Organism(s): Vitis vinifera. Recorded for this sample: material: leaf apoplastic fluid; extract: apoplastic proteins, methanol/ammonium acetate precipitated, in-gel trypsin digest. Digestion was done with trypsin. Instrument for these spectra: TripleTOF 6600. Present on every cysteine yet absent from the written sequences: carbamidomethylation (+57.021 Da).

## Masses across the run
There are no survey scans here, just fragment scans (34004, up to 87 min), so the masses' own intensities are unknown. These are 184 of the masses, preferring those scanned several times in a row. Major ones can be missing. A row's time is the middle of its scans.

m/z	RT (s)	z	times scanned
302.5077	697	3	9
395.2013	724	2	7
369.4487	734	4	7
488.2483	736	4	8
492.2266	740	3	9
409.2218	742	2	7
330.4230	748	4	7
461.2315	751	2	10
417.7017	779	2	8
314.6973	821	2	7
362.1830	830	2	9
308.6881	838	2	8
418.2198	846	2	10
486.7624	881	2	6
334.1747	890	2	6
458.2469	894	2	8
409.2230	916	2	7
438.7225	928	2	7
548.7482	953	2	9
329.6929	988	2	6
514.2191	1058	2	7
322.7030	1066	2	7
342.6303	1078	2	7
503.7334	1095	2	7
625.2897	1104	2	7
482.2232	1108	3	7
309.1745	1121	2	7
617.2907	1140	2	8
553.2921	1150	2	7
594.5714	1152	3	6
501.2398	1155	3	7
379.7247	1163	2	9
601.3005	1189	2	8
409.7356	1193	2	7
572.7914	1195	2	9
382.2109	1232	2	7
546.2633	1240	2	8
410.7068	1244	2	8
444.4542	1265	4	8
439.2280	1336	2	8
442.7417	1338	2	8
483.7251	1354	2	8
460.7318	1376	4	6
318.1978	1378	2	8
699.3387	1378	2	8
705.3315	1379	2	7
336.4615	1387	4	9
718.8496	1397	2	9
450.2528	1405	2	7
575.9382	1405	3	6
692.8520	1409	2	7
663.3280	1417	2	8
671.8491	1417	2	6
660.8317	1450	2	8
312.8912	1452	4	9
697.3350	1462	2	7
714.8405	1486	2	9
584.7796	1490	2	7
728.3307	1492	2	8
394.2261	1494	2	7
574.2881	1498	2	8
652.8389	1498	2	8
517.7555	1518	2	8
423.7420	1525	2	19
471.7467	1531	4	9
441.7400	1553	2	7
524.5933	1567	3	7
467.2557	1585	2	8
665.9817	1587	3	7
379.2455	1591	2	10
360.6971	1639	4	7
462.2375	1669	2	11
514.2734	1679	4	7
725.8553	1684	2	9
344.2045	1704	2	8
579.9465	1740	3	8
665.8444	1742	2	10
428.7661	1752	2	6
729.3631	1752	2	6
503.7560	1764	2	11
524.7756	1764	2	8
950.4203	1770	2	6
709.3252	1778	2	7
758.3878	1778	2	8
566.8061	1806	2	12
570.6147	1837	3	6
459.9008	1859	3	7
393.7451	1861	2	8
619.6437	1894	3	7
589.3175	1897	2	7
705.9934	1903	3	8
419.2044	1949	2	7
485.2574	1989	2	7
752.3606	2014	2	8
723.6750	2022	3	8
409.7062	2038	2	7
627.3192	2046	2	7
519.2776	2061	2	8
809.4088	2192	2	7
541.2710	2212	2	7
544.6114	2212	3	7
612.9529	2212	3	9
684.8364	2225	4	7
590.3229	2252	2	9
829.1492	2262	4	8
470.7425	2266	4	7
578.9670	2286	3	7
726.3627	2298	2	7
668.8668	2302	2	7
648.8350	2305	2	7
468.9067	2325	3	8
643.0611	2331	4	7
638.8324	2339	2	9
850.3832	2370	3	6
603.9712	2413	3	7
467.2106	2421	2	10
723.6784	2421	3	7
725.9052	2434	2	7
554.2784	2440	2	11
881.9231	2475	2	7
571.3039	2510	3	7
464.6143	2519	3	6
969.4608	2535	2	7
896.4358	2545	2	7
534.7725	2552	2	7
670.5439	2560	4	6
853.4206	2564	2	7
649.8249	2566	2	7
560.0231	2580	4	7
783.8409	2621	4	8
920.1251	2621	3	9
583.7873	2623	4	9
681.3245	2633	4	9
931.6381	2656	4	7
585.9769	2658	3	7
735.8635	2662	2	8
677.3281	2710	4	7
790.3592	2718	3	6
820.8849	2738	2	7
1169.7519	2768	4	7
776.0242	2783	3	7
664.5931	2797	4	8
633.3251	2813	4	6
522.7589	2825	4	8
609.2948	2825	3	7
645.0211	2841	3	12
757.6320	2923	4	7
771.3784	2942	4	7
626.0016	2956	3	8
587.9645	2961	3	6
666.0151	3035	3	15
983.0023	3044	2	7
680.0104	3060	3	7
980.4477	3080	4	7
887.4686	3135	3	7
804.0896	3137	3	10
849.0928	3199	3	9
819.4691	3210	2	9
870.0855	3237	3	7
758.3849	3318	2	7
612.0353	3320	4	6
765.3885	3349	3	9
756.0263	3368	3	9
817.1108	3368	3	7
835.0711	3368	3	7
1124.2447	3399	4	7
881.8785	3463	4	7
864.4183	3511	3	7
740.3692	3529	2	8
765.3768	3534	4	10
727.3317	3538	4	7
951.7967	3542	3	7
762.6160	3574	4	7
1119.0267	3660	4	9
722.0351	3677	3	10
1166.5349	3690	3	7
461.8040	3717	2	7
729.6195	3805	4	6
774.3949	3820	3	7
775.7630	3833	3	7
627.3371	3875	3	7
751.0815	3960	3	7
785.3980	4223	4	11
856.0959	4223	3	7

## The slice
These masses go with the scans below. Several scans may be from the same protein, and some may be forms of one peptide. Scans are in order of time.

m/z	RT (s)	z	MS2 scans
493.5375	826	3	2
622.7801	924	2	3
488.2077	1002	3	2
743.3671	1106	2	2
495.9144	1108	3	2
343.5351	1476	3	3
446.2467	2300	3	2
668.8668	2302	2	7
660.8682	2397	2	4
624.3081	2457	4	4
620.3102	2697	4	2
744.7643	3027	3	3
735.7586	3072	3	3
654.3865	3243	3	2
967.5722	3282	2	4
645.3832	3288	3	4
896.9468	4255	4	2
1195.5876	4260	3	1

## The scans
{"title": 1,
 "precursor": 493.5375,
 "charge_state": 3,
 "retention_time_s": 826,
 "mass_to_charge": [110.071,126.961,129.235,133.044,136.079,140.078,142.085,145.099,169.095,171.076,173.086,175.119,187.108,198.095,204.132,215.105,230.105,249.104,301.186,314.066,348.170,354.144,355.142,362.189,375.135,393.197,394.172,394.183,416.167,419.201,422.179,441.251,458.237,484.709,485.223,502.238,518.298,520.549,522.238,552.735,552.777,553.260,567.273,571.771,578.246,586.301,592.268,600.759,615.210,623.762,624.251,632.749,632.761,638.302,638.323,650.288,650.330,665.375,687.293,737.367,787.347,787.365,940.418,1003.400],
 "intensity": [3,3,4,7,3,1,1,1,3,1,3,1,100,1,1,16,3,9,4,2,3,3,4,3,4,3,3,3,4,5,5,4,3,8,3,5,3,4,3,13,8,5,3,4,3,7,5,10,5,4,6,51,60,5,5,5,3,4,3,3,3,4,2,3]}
Candidate: DVCTSEHQEM(ox)AR
Estimated confidence: 0.99
Protein: a variant or close relative of Beta-xylosidase/alpha-L-arabinofuranosidase 2 (Xyl2_1, A0A438HJJ1)
Fragment annotation: 175.119 y1+, 393.197 y3+, 522.238 y4+, 650.288 y5+, 787.347 y6+, 394.183 y6++, 552.735 y9++, 632.761 y10++, 422.179 y10+++, 215.105 b2+, 375.135 b3+, 458.237 y4-CH4SO+, 586.301 y5-CH4SO+, 600.759 y10-CH4SO++, 623.762 y10-H2O++, 624.251 y10-NH3++, 187.108 a2+, 354.144 int SEH, 110.071 imm(H), 133.044 imm(C(cam))

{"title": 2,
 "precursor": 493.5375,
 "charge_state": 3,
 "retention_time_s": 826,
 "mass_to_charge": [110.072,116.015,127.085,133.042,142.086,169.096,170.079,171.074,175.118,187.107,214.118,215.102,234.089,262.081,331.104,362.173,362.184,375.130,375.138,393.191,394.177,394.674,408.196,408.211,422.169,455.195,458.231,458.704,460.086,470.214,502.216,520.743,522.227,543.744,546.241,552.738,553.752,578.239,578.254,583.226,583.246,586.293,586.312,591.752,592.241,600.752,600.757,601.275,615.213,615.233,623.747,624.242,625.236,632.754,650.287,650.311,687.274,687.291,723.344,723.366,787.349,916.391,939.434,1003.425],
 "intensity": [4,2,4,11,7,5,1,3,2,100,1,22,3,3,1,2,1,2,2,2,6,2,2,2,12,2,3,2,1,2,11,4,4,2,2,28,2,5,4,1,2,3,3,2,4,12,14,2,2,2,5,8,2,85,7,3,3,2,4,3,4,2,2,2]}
Same precursor as scan 1 and at about the same time. Recurring here: that scan's y3+, y4+, y5+, y6+, y6++, y9++, y10++ and y10+++.
Candidate: DVCTSEHQEM(ox)AR
Estimated confidence: 0.99
Protein: a variant or close relative of Beta-xylosidase/alpha-L-arabinofuranosidase 2 (Xyl2_1, A0A438HJJ1)
Fragment annotation: 175.118 y1+, 393.191 y3+, 522.227 y4+, 650.287 y5+, 787.349 y6+, 394.177 y6++, 916.391 y7+, 458.704 y7++, 1003.425 y8+, 502.216 y8++, 552.738 y9++, 632.754 y10++, 422.169 y10+++, 455.195 y11+++, 215.102 b2+, 375.130 b3+, 458.231 y4-CH4SO+, 586.293 y5-CH4SO+, 723.344 y6-CH4SO+, 362.184 y6-CH4SO++, 939.434 y8-CH4SO+, 470.214 y8-CH4SO++, 520.743 y9-CH4SO++, 600.757 y10-CH4SO++, 623.747 y10-H2O++, 624.242 y10-NH3++, 187.107 a2+, 234.089 int CT-CO, 262.081 int CT, 110.072 imm(H), 133.042 imm(C(cam)), 394.674 y6++ iso1

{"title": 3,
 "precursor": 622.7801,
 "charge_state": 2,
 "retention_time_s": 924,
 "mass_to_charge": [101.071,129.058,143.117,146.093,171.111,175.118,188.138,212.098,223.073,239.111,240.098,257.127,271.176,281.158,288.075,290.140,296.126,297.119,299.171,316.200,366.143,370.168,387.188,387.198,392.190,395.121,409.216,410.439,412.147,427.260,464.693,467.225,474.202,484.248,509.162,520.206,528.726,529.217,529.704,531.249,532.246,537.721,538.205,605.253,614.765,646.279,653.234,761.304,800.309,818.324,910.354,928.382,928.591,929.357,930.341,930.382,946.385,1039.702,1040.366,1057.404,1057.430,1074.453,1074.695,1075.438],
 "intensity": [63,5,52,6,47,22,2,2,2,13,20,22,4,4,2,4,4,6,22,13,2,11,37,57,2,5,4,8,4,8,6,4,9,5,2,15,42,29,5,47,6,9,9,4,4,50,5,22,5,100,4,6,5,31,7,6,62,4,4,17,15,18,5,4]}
Candidate: GLQQGDDGSPDR
Estimated confidence: 0.99
Protein: a variant or close relative of Beta-xylosidase/alpha-L-arabinofuranosidase 2 (Xyl2_1, A0A438HJJ1)
Fragment annotation: 175.118 y1+, 290.140 y2+, 387.198 y3+, 531.249 y5+, 646.279 y6+, 761.304 y7+, 818.324 y8+, 946.385 y9+, 1074.453 y10+, 537.721 y10++, 171.111 b2+, 299.171 b3+, 484.248 b5+, 370.168 y3-NH3+, 800.309 y8-H2O+, 928.382 y9-H2O+, 929.357 y9-NH3+, 464.693 y9-H2O++, 1057.430 y10-NH3+, 528.726 y10-H2O++, 529.217 y10-NH3++, 281.158 b3-H2O+, 409.216 b4-H2O+, 467.225 b5-NH3+, 143.117 a2+, 271.176 a3+, 257.127 int QQ, 101.071 imm(Q), 532.246 y5+ iso1

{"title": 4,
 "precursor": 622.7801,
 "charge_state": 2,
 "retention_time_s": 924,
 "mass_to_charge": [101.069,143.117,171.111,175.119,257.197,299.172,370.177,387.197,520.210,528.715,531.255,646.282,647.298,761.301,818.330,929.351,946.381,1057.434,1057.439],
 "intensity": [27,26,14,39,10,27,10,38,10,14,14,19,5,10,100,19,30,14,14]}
The same precursor as scan 3 and at about the same time. Shared peaks include scan 3's b3+, y1+, y3+, y5+, y6+, y7+, y8+ and y9+.
Candidate: GLQQGDDGSPDR
Estimated confidence: 0.99
Protein: a variant or close relative of Beta-xylosidase/alpha-L-arabinofuranosidase 2 (Xyl2_1, A0A438HJJ1)
Fragment annotation: 175.119 y1+, 387.197 y3+, 531.255 y5+, 646.282 y6+, 761.301 y7+, 818.330 y8+, 946.381 y9+, 171.111 b2+, 299.172 b3+, 370.177 y3-NH3+, 929.351 y9-NH3+, 1057.434 y10-NH3+, 528.715 y10-H2O++, 143.117 a2+, 101.069 imm(Q)

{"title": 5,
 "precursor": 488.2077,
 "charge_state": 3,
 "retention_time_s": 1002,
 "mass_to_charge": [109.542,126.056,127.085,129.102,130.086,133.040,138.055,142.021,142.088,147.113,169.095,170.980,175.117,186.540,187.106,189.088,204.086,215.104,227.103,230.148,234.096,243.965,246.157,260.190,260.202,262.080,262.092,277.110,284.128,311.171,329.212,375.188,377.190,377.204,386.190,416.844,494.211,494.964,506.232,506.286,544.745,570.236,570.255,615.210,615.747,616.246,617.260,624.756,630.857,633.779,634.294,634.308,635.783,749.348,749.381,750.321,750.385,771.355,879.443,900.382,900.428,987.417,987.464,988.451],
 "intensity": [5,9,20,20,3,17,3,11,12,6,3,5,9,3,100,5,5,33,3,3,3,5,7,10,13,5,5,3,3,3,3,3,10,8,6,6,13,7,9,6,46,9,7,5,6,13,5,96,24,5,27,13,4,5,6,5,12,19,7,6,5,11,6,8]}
Against scan 1, this peptide measures about 15.99 Da lighter. The peaks in common include that scan's b2+ and y1+. Shifted by that mass, divided by the ion's charge: that scan's y5+ to 634.294, y6+ to 771.355, y6++ to 386.190, y9++ to 544.745, y10++ to 624.756.
Candidate: DVCTSEHQEMAR
Estimated confidence: 0.99
Protein: a variant or close relative of Beta-xylosidase/alpha-L-arabinofuranosidase 2 (Xyl2_1, A0A438HJJ1)
Fragment annotation: 175.117 y1+, 246.157 y2+, 377.190 y3+, 506.232 y4+, 634.294 y5+, 771.355 y6+, 386.190 y6++, 900.382 y7+, 987.417 y8+, 494.211 y8++, 544.745 y9++, 624.756 y10++, 416.844 y10+++, 215.104 b2+, 617.260 y5-NH3+, 615.747 y10-H2O++, 616.246 y10-NH3++, 187.106 a2+, 189.088 int TS, 262.080 int CT, 133.040 imm(C(cam))

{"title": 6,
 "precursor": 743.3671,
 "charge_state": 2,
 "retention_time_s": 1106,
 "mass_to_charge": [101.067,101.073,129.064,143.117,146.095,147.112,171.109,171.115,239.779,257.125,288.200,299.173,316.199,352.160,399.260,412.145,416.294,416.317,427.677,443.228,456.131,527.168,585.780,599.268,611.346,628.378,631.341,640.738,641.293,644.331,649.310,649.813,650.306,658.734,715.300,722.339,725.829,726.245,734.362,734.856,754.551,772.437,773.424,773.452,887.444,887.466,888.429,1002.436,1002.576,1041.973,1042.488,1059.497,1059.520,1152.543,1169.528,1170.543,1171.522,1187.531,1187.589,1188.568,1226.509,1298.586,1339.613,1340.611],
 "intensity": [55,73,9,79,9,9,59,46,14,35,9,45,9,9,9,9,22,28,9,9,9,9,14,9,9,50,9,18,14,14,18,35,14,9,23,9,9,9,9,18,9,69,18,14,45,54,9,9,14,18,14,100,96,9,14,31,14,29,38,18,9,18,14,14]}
Against scan 3, the neutral mass is about 241.17 Da heavier. The peaks in common include scan 3's b2+ and b3+. Shifted by that mass: that scan's y1+ to 416.294 (y3+ here), y3+ to 628.378 (y5+ here), y5+ to 772.437 (y7+ here), y6+ to 887.466 (y8+ here), y8+ to 1059.497 (y10+ here).
Candidate: GLQQGDDGSPDRLK
Estimated confidence: 0.99
Protein: a variant or close relative of Beta-xylosidase/alpha-L-arabinofuranosidase 2 (Xyl2_1, A0A438HJJ1)
Fragment annotation: 147.112 y1+, 416.294 y3+, 628.378 y5+, 772.437 y7+, 887.466 y8+, 1059.497 y10+, 1187.589 y11+, 171.115 b2+, 299.173 b3+, 599.268 b6+, 1226.509 b12+, 1339.613 b13+, 399.260 y3-NH3+, 611.346 y5-NH3+, 1042.488 y10-NH3+, 1169.528 y11-H2O+, 1170.543 y11-NH3+, 585.780 y11-NH3++, 1298.586 y12-NH3+, 649.310 y12-H2O++, 649.813 y12-NH3++, 143.117 a2+, 734.362 precursor-H2O++, 734.856 precursor-NH3++, 257.125 int QQ, 101.073 imm(Q), 650.306 y12-NH3++ iso1, 773.452 y7+ iso1, 1340.611 b13+ iso1

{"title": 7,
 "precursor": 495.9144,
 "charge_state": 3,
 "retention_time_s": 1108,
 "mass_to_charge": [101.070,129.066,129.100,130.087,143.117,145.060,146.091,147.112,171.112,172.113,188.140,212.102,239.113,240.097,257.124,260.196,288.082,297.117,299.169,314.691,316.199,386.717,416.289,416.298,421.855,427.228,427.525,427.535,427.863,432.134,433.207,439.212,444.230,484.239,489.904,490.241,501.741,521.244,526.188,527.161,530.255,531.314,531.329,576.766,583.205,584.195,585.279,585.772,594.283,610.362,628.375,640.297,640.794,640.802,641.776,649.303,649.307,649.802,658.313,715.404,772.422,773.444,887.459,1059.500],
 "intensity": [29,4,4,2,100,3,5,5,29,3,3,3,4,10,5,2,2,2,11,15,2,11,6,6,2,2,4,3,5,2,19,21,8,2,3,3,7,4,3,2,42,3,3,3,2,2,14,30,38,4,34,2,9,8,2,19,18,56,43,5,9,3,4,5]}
The same neutral mass as scan 6, in a different charge state and at about the same time. The peaks in common include scan 6's b2+, b3+, y1+, y3+, y5+, y7+, y8+ and y10+.
Candidate: GLQQGDDGSPDRLK
Estimated confidence: 0.99
Protein: a variant or close relative of Beta-xylosidase/alpha-L-arabinofuranosidase 2 (Xyl2_1, A0A438HJJ1)
Fragment annotation: 147.112 y1+, 260.196 y2+, 416.298 y3+, 531.329 y4+, 628.375 y5+, 314.691 y5++, 715.404 y6+, 772.422 y7+, 386.717 y7++, 887.459 y8+, 444.230 y8++, 501.741 y9++, 1059.500 y10+, 530.255 y10++, 594.283 y11++, 658.313 y12++, 439.212 y12+++, 171.112 b2+, 299.169 b3+, 427.228 b4+, 129.100 y1-H2O+, 130.087 y1-NH3+, 610.362 y5-H2O+, 521.244 y10-H2O++, 585.279 y11-H2O++, 585.772 y11-NH3++, 649.307 y12-H2O++, 649.802 y12-NH3++, 143.117 a2+, 489.904 precursor-H2O+++, 490.241 precursor-NH3+++, 145.060 int GS, 257.124 int QQ, 288.082 int GDD, 101.070 imm(Q), 172.113 b2+ iso1

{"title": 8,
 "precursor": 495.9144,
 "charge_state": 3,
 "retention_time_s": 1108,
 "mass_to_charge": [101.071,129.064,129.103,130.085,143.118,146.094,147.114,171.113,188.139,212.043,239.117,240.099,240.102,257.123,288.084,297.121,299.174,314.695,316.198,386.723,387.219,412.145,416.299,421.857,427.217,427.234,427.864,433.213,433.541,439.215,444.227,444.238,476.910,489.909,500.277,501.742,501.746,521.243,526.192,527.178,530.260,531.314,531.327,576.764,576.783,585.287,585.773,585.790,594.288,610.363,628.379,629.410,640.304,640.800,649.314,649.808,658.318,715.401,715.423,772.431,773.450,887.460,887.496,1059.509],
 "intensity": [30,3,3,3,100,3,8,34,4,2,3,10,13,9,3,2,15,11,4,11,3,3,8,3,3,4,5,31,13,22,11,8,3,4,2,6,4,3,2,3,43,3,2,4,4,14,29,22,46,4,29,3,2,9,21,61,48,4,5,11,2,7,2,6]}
The same precursor as scan 7 and at about the same time. Shared peaks include scan 7's y8+, y8++, y9++, y10+, y10++, y11++, y12++ and y12+++.
Candidate: GLQQGDDGSPDRLK
Estimated confidence: 0.99
Protein: a variant or close relative of Beta-xylosidase/alpha-L-arabinofuranosidase 2 (Xyl2_1, A0A438HJJ1)
Fragment annotation: 147.114 y1+, 416.299 y3+, 531.327 y4+, 628.379 y5+, 314.695 y5++, 715.401 y6+, 772.431 y7+, 386.723 y7++, 887.460 y8+, 444.238 y8++, 501.746 y9++, 1059.509 y10+, 530.260 y10++, 594.288 y11++, 658.318 y12++, 439.215 y12+++, 476.910 y13+++, 171.113 b2+, 299.174 b3+, 427.234 b4+, 129.103 y1-H2O+, 130.085 y1-NH3+, 610.363 y5-H2O+, 585.287 y11-H2O++, 585.773 y11-NH3++, 649.314 y12-H2O++, 649.808 y12-NH3++, 143.118 a2+, 489.909 precursor-H2O+++, 257.123 int QQ, 288.084 int GDD, 101.071 imm(Q), 387.219 y7++ iso1

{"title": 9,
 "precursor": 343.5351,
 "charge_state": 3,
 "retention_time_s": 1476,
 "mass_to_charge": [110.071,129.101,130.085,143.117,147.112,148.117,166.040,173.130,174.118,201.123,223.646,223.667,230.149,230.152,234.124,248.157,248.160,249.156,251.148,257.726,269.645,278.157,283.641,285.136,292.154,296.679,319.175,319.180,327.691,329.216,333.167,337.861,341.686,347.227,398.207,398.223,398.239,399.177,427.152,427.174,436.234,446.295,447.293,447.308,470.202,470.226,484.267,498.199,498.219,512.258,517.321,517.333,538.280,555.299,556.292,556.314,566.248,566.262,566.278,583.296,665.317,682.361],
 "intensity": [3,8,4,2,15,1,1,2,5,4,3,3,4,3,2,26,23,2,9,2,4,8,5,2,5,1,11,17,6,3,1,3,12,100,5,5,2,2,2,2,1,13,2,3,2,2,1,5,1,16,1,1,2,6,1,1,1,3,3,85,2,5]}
Candidate: LHFNAVVTK
Estimated confidence: 0.99
Protein: a variant or close relative of Beta-xylosidase/alpha-L-arabinofuranosidase 2 (Xyl2_1, A0A438HJJ1)
Fragment annotation: 147.112 y1+, 248.160 y2+, 347.227 y3+, 174.118 y3++, 446.295 y4+, 223.646 y4++, 517.333 y5+, 251.148 b2+, 398.223 b3+, 512.258 b4+, 583.296 b5+, 292.154 b5++, 682.361 b6+, 341.686 b6++, 129.101 y1-H2O+, 130.085 y1-NH3+, 230.149 y2-H2O+, 329.216 y3-H2O+, 566.278 b5-NH3+, 283.641 b5-NH3++, 333.167 b6-NH3++, 484.267 a4+, 555.299 a5+, 337.861 precursor-NH3+++, 173.130 int VT-CO, 201.123 int VT, 285.136 int HF, 399.177 int HFN, 110.071 imm(H), 148.117 y1+ iso1, 447.293 y4+ iso1

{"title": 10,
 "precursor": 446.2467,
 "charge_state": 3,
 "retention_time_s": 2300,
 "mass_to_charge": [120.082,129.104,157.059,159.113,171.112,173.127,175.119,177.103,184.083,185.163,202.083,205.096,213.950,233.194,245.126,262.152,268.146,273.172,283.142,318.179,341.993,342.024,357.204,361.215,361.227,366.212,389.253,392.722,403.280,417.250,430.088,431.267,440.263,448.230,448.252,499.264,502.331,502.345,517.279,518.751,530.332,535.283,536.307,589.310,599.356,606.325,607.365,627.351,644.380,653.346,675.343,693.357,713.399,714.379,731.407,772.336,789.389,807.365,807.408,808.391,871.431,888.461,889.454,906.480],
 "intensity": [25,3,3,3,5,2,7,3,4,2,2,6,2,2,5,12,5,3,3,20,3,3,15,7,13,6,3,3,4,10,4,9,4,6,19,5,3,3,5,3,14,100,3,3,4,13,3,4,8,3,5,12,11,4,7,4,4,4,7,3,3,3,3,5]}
Candidate: IGFLVNSASSVSR
Estimated confidence: 0.99
Protein: a variant or close relative of Beta-xylosidase/alpha-L-arabinofuranosidase 2 (Xyl2_1, A0A438HJJ1)
Fragment annotation: 175.119 y1+, 262.152 y2+, 361.215 y3+, 448.252 y4+, 535.283 y5+, 268.146 y5++, 606.325 y6+, 693.357 y7+, 807.408 y8+, 906.480 y9+, 171.112 b2+, 318.179 b3+, 431.267 b4+, 530.332 b5+, 644.380 b6+, 731.407 b7+, 889.454 b9+, 245.126 y2-NH3+, 517.279 y5-H2O+, 589.310 y6-NH3+, 675.343 y7-H2O+, 789.389 y8-H2O+, 888.461 y9-H2O+, 627.351 b6-NH3+, 713.399 b7-H2O+, 714.379 b7-NH3+, 502.345 a5+, 177.103 int GF-CO, 202.083 int NS, 205.096 int GF, 417.250 int GFLV, 120.082 imm(F)

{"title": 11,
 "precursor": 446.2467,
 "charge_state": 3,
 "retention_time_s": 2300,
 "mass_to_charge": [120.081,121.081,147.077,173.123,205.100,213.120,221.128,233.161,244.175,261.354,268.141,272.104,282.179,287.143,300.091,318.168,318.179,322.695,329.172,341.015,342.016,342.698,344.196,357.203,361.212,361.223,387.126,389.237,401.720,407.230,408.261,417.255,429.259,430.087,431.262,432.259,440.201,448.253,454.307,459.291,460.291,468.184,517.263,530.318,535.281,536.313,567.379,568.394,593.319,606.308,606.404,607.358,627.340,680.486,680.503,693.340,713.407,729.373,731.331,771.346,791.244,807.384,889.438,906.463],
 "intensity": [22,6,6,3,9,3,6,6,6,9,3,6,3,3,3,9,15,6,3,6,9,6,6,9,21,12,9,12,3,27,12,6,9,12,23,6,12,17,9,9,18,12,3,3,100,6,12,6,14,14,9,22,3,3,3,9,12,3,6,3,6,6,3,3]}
The same precursor as scan 10 and at about the same time. Shared peaks include that scan's b3+, b4+, y3+, y4+, y5+, y5++ and y9+.
Candidate: IGFLVNSASSVSR
Estimated confidence: 0.99
Protein: a variant or close relative of Beta-xylosidase/alpha-L-arabinofuranosidase 2 (Xyl2_1, A0A438HJJ1)
Fragment annotation: 361.223 y3+, 448.253 y4+, 535.281 y5+, 268.141 y5++, 606.308 y6+, 693.340 y7+, 807.384 y8+, 906.463 y9+, 318.179 b3+, 431.262 b4+, 530.318 b5+, 344.196 y3-NH3+, 517.263 y5-H2O+, 889.438 y9-NH3+, 627.340 b6-NH3+, 713.407 b7-H2O+, 120.081 imm(F), 121.081 imm(F) iso1, 432.259 b4+ iso1

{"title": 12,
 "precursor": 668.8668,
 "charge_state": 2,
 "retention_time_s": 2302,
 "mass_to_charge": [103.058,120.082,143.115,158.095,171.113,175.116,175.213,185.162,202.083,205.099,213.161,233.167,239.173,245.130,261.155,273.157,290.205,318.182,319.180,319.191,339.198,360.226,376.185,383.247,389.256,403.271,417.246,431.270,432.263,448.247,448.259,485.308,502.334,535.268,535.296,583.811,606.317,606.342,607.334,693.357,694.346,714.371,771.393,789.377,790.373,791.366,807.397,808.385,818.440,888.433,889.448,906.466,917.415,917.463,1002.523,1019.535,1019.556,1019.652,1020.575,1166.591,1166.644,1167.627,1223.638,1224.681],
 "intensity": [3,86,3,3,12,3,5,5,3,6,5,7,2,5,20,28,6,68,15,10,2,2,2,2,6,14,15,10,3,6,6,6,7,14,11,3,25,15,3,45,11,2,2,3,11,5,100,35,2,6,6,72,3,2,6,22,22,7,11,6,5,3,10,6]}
Same neutral mass as scan 10, at another charge and at about the same time. The peaks in common include scan 10's b9+, y1+, y4+, y5+, y6+, y7+, y8+ and y9+.
Candidate: IGFLVNSASSVSR
Estimated confidence: 0.99
Protein: a variant or close relative of Beta-xylosidase/alpha-L-arabinofuranosidase 2 (Xyl2_1, A0A438HJJ1)
Fragment annotation: 175.116 y1+, 448.247 y4+, 535.296 y5+, 606.317 y6+, 693.357 y7+, 807.397 y8+, 906.466 y9+, 1019.556 y10+, 1166.591 y11+, 583.811 y11++, 1223.638 y12+, 171.113 b2+, 318.182 b3+, 431.270 b4+, 889.448 b9+, 158.095 y1-NH3+, 245.130 y2-NH3+, 789.377 y8-H2O+, 790.373 y8-NH3+, 888.433 y9-H2O+, 1002.523 y10-NH3+, 714.371 b7-NH3+, 143.115 a2+, 403.271 a4+, 185.162 int LV-CO, 202.083 int NS, 205.099 int GF, 213.161 int LV, 233.167 int FL-CO, 261.155 int FL, 360.226 int FLV, 417.246 int GFLV, 120.082 imm(F), 319.180 b3+ iso1, 791.366 y8-NH3+ iso1, 1020.575 y10+ iso1

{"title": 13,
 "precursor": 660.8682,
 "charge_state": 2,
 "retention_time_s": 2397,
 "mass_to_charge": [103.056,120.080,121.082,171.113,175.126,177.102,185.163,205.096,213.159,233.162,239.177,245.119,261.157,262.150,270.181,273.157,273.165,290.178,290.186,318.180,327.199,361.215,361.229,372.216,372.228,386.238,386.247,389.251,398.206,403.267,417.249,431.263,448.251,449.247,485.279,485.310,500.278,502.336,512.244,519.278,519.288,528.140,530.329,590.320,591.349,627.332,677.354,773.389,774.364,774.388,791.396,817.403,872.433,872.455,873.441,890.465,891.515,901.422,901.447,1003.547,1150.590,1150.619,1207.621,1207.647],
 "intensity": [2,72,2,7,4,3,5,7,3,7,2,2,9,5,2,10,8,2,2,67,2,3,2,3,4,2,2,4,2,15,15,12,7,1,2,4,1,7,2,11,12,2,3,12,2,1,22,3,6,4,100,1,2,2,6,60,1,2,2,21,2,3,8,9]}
Candidate: IGFLVNSAASVSR
Estimated confidence: 0.99
Protein: a variant or close relative of Beta-xylosidase/alpha-L-arabinofuranosidase 2 (Xyl2_1, A0A438HJJ1)
Fragment annotation: 262.150 y2+, 361.215 y3+, 448.251 y4+, 519.288 y5+, 590.320 y6+, 677.354 y7+, 791.396 y8+, 890.465 y9+, 1003.547 y10+, 1150.619 y11+, 1207.647 y12+, 171.113 b2+, 318.180 b3+, 431.263 b4+, 530.329 b5+, 245.119 y2-NH3+, 773.389 y8-H2O+, 774.364 y8-NH3+, 872.455 y9-H2O+, 873.441 y9-NH3+, 290.186 a3+, 403.267 a4+, 502.336 a5+, 177.102 int GF-CO, 185.163 int LV-CO, 205.096 int GF, 213.159 int LV, 233.162 int FL-CO, 261.157 int FL, 327.199 int LVN, 417.249 int GFLV, 120.080 imm(F), 121.082 imm(F) iso1, 449.247 y4+ iso1

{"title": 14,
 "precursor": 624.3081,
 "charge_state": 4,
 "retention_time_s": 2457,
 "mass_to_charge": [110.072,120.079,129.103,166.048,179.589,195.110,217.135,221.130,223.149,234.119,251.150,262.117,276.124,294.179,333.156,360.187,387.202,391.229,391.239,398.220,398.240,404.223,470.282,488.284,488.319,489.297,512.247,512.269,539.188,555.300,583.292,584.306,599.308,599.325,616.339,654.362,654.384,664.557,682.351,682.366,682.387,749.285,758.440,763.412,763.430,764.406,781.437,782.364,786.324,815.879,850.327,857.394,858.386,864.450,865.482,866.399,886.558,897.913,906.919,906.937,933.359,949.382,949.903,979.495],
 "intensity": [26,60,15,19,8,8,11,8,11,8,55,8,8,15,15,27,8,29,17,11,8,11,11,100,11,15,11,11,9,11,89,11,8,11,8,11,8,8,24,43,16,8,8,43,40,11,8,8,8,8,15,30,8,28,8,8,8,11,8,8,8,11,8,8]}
Relative to scan 9, this peptide measures about 1465.62 Da heavier. The peaks in common include scan 9's b2+, b3+, b4+, b5+ and b6+. Shifted by that mass, divided by the ion's charge: that scan's y3++ to 906.919 (y15++ here).
Candidate: LHFNAVVTKQDM(ox)DDTFQPPFK
Estimated confidence: 0.99
Protein: a variant or close relative of Beta-xylosidase/alpha-L-arabinofuranosidase 2 (Xyl2_1, A0A438HJJ1)
Fragment annotation: 294.179 y2+, 391.229 y3+, 488.284 y4+, 616.339 y5+, 763.412 y6+, 864.450 y7+, 979.495 y8+, 857.394 y14++, 906.919 y15++, 251.150 b2+, 398.220 b3+, 512.269 b4+, 583.292 b5+, 682.366 b6+, 781.437 b7+, 815.879 b14++, 866.399 b15++, 129.103 y1-H2O+, 470.282 y4-H2O+, 599.325 y5-NH3+, 897.913 y15-H2O++, 763.430 b7-H2O+, 764.406 b7-NH3+, 223.149 a2+, 555.300 a5+, 654.362 a6+, 195.110 int PP, 234.119 int FN-CO, 262.117 int FN, 333.156 int FNA, 110.072 imm(H), 120.079 imm(F)

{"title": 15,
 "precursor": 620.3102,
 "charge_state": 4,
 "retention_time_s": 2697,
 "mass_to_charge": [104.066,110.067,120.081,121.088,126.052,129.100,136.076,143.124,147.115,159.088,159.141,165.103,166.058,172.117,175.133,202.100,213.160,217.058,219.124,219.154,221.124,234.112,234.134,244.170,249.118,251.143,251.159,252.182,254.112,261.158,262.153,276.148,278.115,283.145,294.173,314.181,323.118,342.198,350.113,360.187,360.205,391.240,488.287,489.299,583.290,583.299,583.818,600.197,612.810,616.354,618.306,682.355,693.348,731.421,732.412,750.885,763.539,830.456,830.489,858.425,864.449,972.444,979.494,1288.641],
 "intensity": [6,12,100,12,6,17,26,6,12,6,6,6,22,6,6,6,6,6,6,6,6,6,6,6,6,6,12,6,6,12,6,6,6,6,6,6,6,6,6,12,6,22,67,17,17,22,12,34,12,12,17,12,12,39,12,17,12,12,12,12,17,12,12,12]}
Compared with scan 14, this peptide measures about 15.99 Da lighter. The peaks in common include that scan's b5+, b6+, y2+, y3+, y4+, y5+, y7+ and y8+.
Candidate: LHFNAVVTKQDMDDTFQPPFK
Estimated confidence: 0.99
Protein: a variant or close relative of Beta-xylosidase/alpha-L-arabinofuranosidase 2 (Xyl2_1, A0A438HJJ1)
Fragment annotation: 147.115 y1+, 294.173 y2+, 391.240 y3+, 488.287 y4+, 616.354 y5+, 864.449 y7+, 979.494 y8+, 251.143 b2+, 583.299 b5+, 682.355 b6+, 858.425 b15++, 129.100 y1-H2O+, 283.145 b5-H2O++, 618.306 b11-H2O++, 120.081 imm(F)

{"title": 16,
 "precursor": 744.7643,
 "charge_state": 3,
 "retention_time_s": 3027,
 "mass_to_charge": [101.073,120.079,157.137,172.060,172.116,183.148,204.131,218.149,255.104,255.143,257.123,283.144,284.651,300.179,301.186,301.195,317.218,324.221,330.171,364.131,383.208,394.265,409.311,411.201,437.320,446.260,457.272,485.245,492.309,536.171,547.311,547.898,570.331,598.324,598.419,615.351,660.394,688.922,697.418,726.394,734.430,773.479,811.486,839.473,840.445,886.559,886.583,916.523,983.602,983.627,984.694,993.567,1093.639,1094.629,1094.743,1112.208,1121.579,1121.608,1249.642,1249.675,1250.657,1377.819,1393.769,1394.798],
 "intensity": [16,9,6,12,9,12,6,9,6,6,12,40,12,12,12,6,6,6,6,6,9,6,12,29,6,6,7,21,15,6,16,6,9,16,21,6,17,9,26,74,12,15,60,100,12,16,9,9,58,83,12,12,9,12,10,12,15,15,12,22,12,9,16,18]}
Candidate: DRVNIQLPGQQPLLITEVAK
Estimated confidence: 0.99
Protein: a variant or close relative of Beta-xylosidase/alpha-L-arabinofuranosidase 2 (Xyl2_1, A0A438HJJ1)
Fragment annotation: 218.149 y2+, 317.218 y3+, 446.260 y4+, 547.311 y5+, 660.394 y6+, 773.479 y7+, 886.559 y8+, 983.602 y9+, 492.309 y9++, 697.418 y13++, 485.245 b4+, 598.324 b5+, 726.394 b6+, 839.473 b7+, 993.567 b9+, 1121.608 b10+, 1249.675 b11+, 1093.639 y10-H2O+, 1094.629 y10-NH3+, 255.104 b2-NH3+, 570.331 a5+, 811.486 a7+, 257.123 int QQ, 283.144 int PGQ, 330.171 int TEV, 411.201 int PGQQ, 457.272 int LITE, 101.073 imm(Q)

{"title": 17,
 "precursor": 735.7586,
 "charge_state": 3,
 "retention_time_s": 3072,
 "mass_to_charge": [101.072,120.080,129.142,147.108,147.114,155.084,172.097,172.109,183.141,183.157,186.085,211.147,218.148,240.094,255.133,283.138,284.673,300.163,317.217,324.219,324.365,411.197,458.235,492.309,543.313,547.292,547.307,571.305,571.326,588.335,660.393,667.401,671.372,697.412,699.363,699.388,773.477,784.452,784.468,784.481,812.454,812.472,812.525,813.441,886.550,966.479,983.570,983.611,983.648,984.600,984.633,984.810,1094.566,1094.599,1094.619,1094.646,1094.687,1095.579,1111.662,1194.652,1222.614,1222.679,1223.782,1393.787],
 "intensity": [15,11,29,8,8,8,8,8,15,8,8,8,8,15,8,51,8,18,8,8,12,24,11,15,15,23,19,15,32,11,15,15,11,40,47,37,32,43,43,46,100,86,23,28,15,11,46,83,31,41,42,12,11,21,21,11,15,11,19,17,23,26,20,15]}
Candidate: DRVSIQLPGQQPLLITEVAK
Estimated confidence: 0.99
Protein: a variant or close relative of Beta-xylosidase/alpha-L-arabinofuranosidase 2 (Xyl2_1, A0A438HJJ1)
Fragment annotation: 147.114 y1+, 218.148 y2+, 317.217 y3+, 547.307 y5+, 660.393 y6+, 773.477 y7+, 886.550 y8+, 983.611 y9+, 492.309 y9++, 1111.662 y10+, 1393.787 y13+, 697.412 y13++, 458.235 b4+, 571.326 b5+, 699.388 b6+, 812.454 b7+, 1094.599 b10+, 1222.679 b11+, 1094.646 y10-NH3+, 671.372 a6+, 784.468 a7+, 1194.652 a11+, 283.138 int PGQ, 411.197 int PGQQ, 667.401 int PLLITE, 101.072 imm(Q), 984.600 y9+ iso1

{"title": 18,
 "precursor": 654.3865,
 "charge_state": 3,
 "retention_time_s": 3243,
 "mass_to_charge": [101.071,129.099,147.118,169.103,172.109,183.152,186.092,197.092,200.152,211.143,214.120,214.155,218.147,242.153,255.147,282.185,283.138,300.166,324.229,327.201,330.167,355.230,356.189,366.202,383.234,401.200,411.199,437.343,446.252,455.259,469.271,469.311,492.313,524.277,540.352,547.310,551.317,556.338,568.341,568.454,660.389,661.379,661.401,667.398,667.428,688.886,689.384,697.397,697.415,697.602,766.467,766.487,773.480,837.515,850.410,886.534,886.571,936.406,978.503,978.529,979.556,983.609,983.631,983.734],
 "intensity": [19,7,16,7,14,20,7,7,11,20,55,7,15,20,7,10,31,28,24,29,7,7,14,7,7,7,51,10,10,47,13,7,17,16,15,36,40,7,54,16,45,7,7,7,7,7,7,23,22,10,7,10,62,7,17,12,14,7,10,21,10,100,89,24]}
Compared with scan 16, the neutral mass is about 271.13 Da lighter. Recurring here: that scan's y4+, y5+, y6+, y7+, y8+, y9+, y9++ and y13++. Moved by the same mass: that scan's b6+ to 455.259 (b4+ here), b7+ to 568.341 (b5+ here), b11+ to 978.529 (b9+ here).
Candidate: VNIQLPGQQPLLITEVAK
Estimated confidence: 0.99
Protein: a variant or close relative of Beta-xylosidase/alpha-L-arabinofuranosidase 2 (Xyl2_1, A0A438HJJ1)
Fragment annotation: 147.118 y1+, 218.147 y2+, 446.252 y4+, 547.310 y5+, 660.389 y6+, 773.480 y7+, 886.571 y8+, 983.609 y9+, 492.313 y9++, 556.338 y10++, 697.415 y13++, 214.120 b2+, 327.201 b3+, 455.259 b4+, 568.341 b5+, 978.529 b9+, 129.099 y1-H2O+, 688.886 y13-NH3++, 197.092 b2-NH3+, 551.317 b5-NH3+, 540.352 a5+, 183.152 int LP-CO, 211.143 int LP, 214.155 int IQ-CO, 242.153 int IQ, 283.138 int PGQ, 324.229 int PLL, 330.167 int TEV, 355.230 int IQL, 356.189 int NIQ, 401.200 int TEVA, 411.199 int PGQQ, 469.271 int NIQL, 667.398 int PLLITE, 101.071 imm(Q), 661.401 y6+ iso1, 689.384 y13-NH3++ iso1

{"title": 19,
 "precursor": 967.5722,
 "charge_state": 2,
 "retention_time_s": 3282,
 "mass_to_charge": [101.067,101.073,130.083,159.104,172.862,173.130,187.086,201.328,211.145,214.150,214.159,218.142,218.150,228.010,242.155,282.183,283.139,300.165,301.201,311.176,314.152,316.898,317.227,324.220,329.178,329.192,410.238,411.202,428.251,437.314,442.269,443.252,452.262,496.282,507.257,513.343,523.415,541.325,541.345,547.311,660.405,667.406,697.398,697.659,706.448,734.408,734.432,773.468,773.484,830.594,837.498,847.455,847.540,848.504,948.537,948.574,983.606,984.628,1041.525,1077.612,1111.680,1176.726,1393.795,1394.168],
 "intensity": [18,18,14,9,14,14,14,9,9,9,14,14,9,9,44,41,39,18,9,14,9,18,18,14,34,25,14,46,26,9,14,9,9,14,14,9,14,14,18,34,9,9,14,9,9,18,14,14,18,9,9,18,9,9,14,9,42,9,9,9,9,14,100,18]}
Against scan 17, the neutral mass is about 271.12 Da lighter. Recurring here: scan 17's y2+, y5+, y6+, y7+, y9+, y10+, y13+ and y13++. Moved by the same mass: that scan's b7+ to 541.325 (b5+ here).
Candidate: VSIQLPGQQPLLITEVAK
Estimated confidence: 0.99
Protein: a variant or close relative of Beta-xylosidase/alpha-L-arabinofuranosidase 2 (Xyl2_1, A0A438HJJ1)
Fragment annotation: 218.150 y2+, 317.227 y3+, 547.311 y5+, 660.405 y6+, 773.484 y7+, 983.606 y9+, 1111.680 y10+, 1393.795 y13+, 697.398 y13++, 428.251 b4+, 541.325 b5+, 130.083 y1-NH3+, 282.183 b3-H2O+, 410.238 b4-H2O+, 513.343 a5+, 283.139 int PGQ, 311.176 int SIQ-H2O, 314.152 int GQQ, 329.178 int SIQ, 411.202 int PGQQ, 437.314 int PLLI, 442.269 int SIQL, 443.252 int ITEV, 667.406 int PLLITE, 101.073 imm(Q)

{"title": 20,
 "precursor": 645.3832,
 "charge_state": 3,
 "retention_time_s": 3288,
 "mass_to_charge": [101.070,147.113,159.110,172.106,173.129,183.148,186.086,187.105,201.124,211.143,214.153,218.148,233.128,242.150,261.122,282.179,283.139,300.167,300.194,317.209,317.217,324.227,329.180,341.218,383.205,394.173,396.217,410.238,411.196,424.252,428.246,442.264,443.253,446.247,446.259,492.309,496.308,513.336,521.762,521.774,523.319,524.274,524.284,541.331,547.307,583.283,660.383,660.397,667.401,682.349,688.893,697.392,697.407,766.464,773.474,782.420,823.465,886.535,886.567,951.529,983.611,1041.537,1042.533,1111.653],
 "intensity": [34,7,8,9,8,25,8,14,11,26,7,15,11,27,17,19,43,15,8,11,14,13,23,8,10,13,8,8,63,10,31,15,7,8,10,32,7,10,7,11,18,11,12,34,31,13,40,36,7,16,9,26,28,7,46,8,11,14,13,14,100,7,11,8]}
Same neutral mass as scan 19, at another charge and at about the same time. Recurring here: scan 19's b4+, b5+, y2+, y5+, y6+, y7+, y9+ and y13++.
Candidate: VSIQLPGQQPLLITEVAK
Estimated confidence: 0.99
Protein: a variant or close relative of Beta-xylosidase/alpha-L-arabinofuranosidase 2 (Xyl2_1, A0A438HJJ1)
Fragment annotation: 147.113 y1+, 218.148 y2+, 317.217 y3+, 159.110 y3++, 446.259 y4+, 547.307 y5+, 660.397 y6+, 773.474 y7+, 886.567 y8+, 983.611 y9+, 492.309 y9++, 1111.653 y10+, 697.407 y13++, 187.105 b2+, 300.194 b3+, 428.246 b4+, 541.331 b5+, 823.465 b8+, 951.529 b9+, 201.124 y2-NH3+, 688.893 y13-NH3++, 282.179 b3-H2O+, 410.238 b4-H2O+, 523.319 b5-H2O+, 513.336 a5+, 183.148 int LP-CO, 186.086 int GQ, 211.143 int LP, 214.153 int IQ-CO, 242.150 int IQ, 283.139 int PGQ, 324.227 int PLL, 329.180 int SIQ, 396.217 int QLPG, 411.196 int PGQQ, 442.264 int SIQL, 443.253 int ITEV, 667.401 int PLLITE, 101.070 imm(Q)

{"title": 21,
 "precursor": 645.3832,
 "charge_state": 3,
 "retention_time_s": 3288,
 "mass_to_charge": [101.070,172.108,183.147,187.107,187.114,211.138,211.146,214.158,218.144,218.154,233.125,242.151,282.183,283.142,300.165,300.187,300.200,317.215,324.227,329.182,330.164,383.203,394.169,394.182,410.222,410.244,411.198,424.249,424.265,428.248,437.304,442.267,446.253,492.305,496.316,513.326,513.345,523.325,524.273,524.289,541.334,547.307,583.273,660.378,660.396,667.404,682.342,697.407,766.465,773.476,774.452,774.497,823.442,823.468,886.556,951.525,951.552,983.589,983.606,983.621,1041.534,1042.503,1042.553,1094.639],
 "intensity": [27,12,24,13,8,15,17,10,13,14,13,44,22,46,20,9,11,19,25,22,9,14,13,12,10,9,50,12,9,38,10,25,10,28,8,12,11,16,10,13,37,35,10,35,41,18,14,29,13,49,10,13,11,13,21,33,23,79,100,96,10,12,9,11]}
The same precursor as scan 20 and at about the same time. Shared peaks include that scan's y4+, y5+, y6+, y7+, y8+, y9+, y9++ and y13++.
Candidate: VSIQLPGQQPLLITEVAK
Estimated confidence: 0.99
Protein: a variant or close relative of Beta-xylosidase/alpha-L-arabinofuranosidase 2 (Xyl2_1, A0A438HJJ1)
Fragment annotation: 218.154 y2+, 317.215 y3+, 446.253 y4+, 547.307 y5+, 660.396 y6+, 773.476 y7+, 886.556 y8+, 983.621 y9+, 492.305 y9++, 697.407 y13++, 187.107 b2+, 300.187 b3+, 428.248 b4+, 541.334 b5+, 823.468 b8+, 951.525 b9+, 1094.639 y10-NH3+, 282.183 b3-H2O+, 410.244 b4-H2O+, 523.325 b5-H2O+, 513.345 a5+, 283.142 int PGQ, 324.227 int PLL, 329.182 int SIQ, 330.164 int TEV, 411.198 int PGQQ, 442.267 int SIQL, 667.404 int PLLITE, 101.070 imm(Q)

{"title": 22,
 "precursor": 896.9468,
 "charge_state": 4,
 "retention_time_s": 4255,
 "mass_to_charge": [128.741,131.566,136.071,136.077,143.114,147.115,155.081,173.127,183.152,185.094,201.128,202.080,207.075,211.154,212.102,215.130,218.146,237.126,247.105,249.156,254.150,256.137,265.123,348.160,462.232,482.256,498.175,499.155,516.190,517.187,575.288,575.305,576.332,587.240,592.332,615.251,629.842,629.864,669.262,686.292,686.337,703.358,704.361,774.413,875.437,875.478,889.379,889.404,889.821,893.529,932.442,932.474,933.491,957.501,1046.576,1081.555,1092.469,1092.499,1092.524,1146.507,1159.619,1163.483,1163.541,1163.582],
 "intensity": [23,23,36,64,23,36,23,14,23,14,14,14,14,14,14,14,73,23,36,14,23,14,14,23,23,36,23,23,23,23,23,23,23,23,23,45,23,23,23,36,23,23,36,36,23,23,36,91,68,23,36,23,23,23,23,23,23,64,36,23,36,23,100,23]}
Candidate: YTTPLQGLTALVATTYLPGCSNVACGTAQIDEAK
Estimated confidence: 0.90
Protein: a variant or close relative of Beta-xylosidase/alpha-L-arabinofuranosidase 2 (Xyl2_1, A0A438HJJ1)
Fragment annotation: 147.115 y1+, 218.146 y2+, 462.232 y4+, 575.305 y5+, 703.358 y6+, 774.413 y7+, 875.437 y8+, 932.474 y9+, 1092.499 y10+, 1163.541 y11+, 889.404 y17++, 265.123 b2+, 704.361 b6+, 1046.576 b10+, 1159.619 b11+, 201.128 y2-NH3+, 1146.507 y11-NH3+, 247.105 b2-H2O+, 348.160 b3-H2O+, 686.337 b6-H2O+, 957.501 b9-H2O+, 237.126 a2+, 155.081 int PG, 202.080 int SN, 516.190 int PGCSN, 615.251 int PGCSNV, 136.077 imm(Y), 933.491 y9+ iso1

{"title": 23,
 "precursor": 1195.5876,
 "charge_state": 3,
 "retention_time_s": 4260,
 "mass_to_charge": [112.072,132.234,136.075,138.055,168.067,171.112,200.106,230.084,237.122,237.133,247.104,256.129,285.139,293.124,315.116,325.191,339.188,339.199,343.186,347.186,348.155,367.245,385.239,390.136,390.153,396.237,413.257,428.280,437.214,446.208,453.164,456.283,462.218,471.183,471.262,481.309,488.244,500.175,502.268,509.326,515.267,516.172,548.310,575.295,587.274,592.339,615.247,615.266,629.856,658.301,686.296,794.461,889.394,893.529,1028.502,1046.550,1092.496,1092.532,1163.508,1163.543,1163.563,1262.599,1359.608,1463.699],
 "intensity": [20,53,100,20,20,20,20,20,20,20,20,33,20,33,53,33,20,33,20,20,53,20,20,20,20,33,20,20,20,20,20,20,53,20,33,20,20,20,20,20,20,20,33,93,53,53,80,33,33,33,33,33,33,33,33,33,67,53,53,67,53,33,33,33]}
The same neutral mass as scan 22, in a different charge state and at about the same time. Recurring here: that scan's y5+, y10+, y11+ and y17++.
Candidate: YTTPLQGLTALVATTYLPGCSNVACGTAQIDEAK
Estimated confidence: 0.90
Protein: a variant or close relative of Beta-xylosidase/alpha-L-arabinofuranosidase 2 (Xyl2_1, A0A438HJJ1)
Fragment annotation: 347.186 y3+, 462.218 y4+, 575.295 y5+, 1092.496 y10+, 1163.543 y11+, 1262.599 y12+, 889.394 y17++, 1046.550 b10+, 1359.608 y13-NH3+, 247.104 b2-H2O+, 348.155 b3-H2O+, 237.122 a2+, 315.116 int PGC, 339.199 int PLQ, 385.239 int TALV, 615.247 int PGCSNV, 136.075 imm(Y)

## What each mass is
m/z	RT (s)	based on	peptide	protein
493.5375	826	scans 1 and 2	DVCTSEHQEM(ox)AR	a variant or close relative of Beta-xylosidase/alpha-L-arabinofuranosidase 2 (A0A438HJJ1)
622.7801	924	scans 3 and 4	GLQQGDDGSPDR	a variant or close relative of Beta-xylosidase/alpha-L-arabinofuranosidase 2 (A0A438HJJ1)
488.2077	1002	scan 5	DVCTSEHQEMAR	a variant or close relative of Beta-xylosidase/alpha-L-arabinofuranosidase 2 (A0A438HJJ1)
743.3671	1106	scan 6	GLQQGDDGSPDRLK	a variant or close relative of Beta-xylosidase/alpha-L-arabinofuranosidase 2 (A0A438HJJ1)
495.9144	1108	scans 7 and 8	GLQQGDDGSPDRLK	a variant or close relative of Beta-xylosidase/alpha-L-arabinofuranosidase 2 (A0A438HJJ1)
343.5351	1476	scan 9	LHFNAVVTK	a variant or close relative of Beta-xylosidase/alpha-L-arabinofuranosidase 2 (A0A438HJJ1)
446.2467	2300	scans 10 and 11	IGFLVNSASSVSR	a variant or close relative of Beta-xylosidase/alpha-L-arabinofuranosidase 2 (A0A438HJJ1)
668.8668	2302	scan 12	IGFLVNSASSVSR	a variant or close relative of Beta-xylosidase/alpha-L-arabinofuranosidase 2 (A0A438HJJ1)
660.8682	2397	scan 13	IGFLVNSAASVSR	a variant or close relative of Beta-xylosidase/alpha-L-arabinofuranosidase 2 (A0A438HJJ1)
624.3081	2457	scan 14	LHFNAVVTKQDM(ox)DDTFQPPFK	a variant or close relative of Beta-xylosidase/alpha-L-arabinofuranosidase 2 (A0A438HJJ1)
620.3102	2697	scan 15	LHFNAVVTKQDMDDTFQPPFK	a variant or close relative of Beta-xylosidase/alpha-L-arabinofuranosidase 2 (A0A438HJJ1)
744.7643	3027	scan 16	DRVNIQLPGQQPLLITEVAK	a variant or close relative of Beta-xylosidase/alpha-L-arabinofuranosidase 2 (A0A438HJJ1)
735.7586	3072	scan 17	DRVSIQLPGQQPLLITEVAK	a variant or close relative of Beta-xylosidase/alpha-L-arabinofuranosidase 2 (A0A438HJJ1)
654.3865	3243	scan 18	VNIQLPGQQPLLITEVAK	a variant or close relative of Beta-xylosidase/alpha-L-arabinofuranosidase 2 (A0A438HJJ1)
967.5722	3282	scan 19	VSIQLPGQQPLLITEVAK	a variant or close relative of Beta-xylosidase/alpha-L-arabinofuranosidase 2 (A0A438HJJ1)
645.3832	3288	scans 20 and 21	VSIQLPGQQPLLITEVAK	a variant or close relative of Beta-xylosidase/alpha-L-arabinofuranosidase 2 (A0A438HJJ1)
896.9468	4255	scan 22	YTTPLQGLTALVATTYLPGCSNVACGTAQIDEAK	a variant or close relative of Beta-xylosidase/alpha-L-arabinofuranosidase 2 (A0A438HJJ1)
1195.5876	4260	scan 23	YTTPLQGLTALVATTYLPGCSNVACGTAQIDEAK	a variant or close relative of Beta-xylosidase/alpha-L-arabinofuranosidase 2 (A0A438HJJ1)

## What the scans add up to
- Scans 1, 2, 3, 4, 5, 6, 7, 8, 9, 10, 11, 12, 13, 14, 15, 16, 17, 18, 19, 20, 21, 22 and 23: 12 peptides of Beta-xylosidase/alpha-L-arabinofuranosidase 2 (Xyl2_1, A0A438HJJ1) or of its close relatives.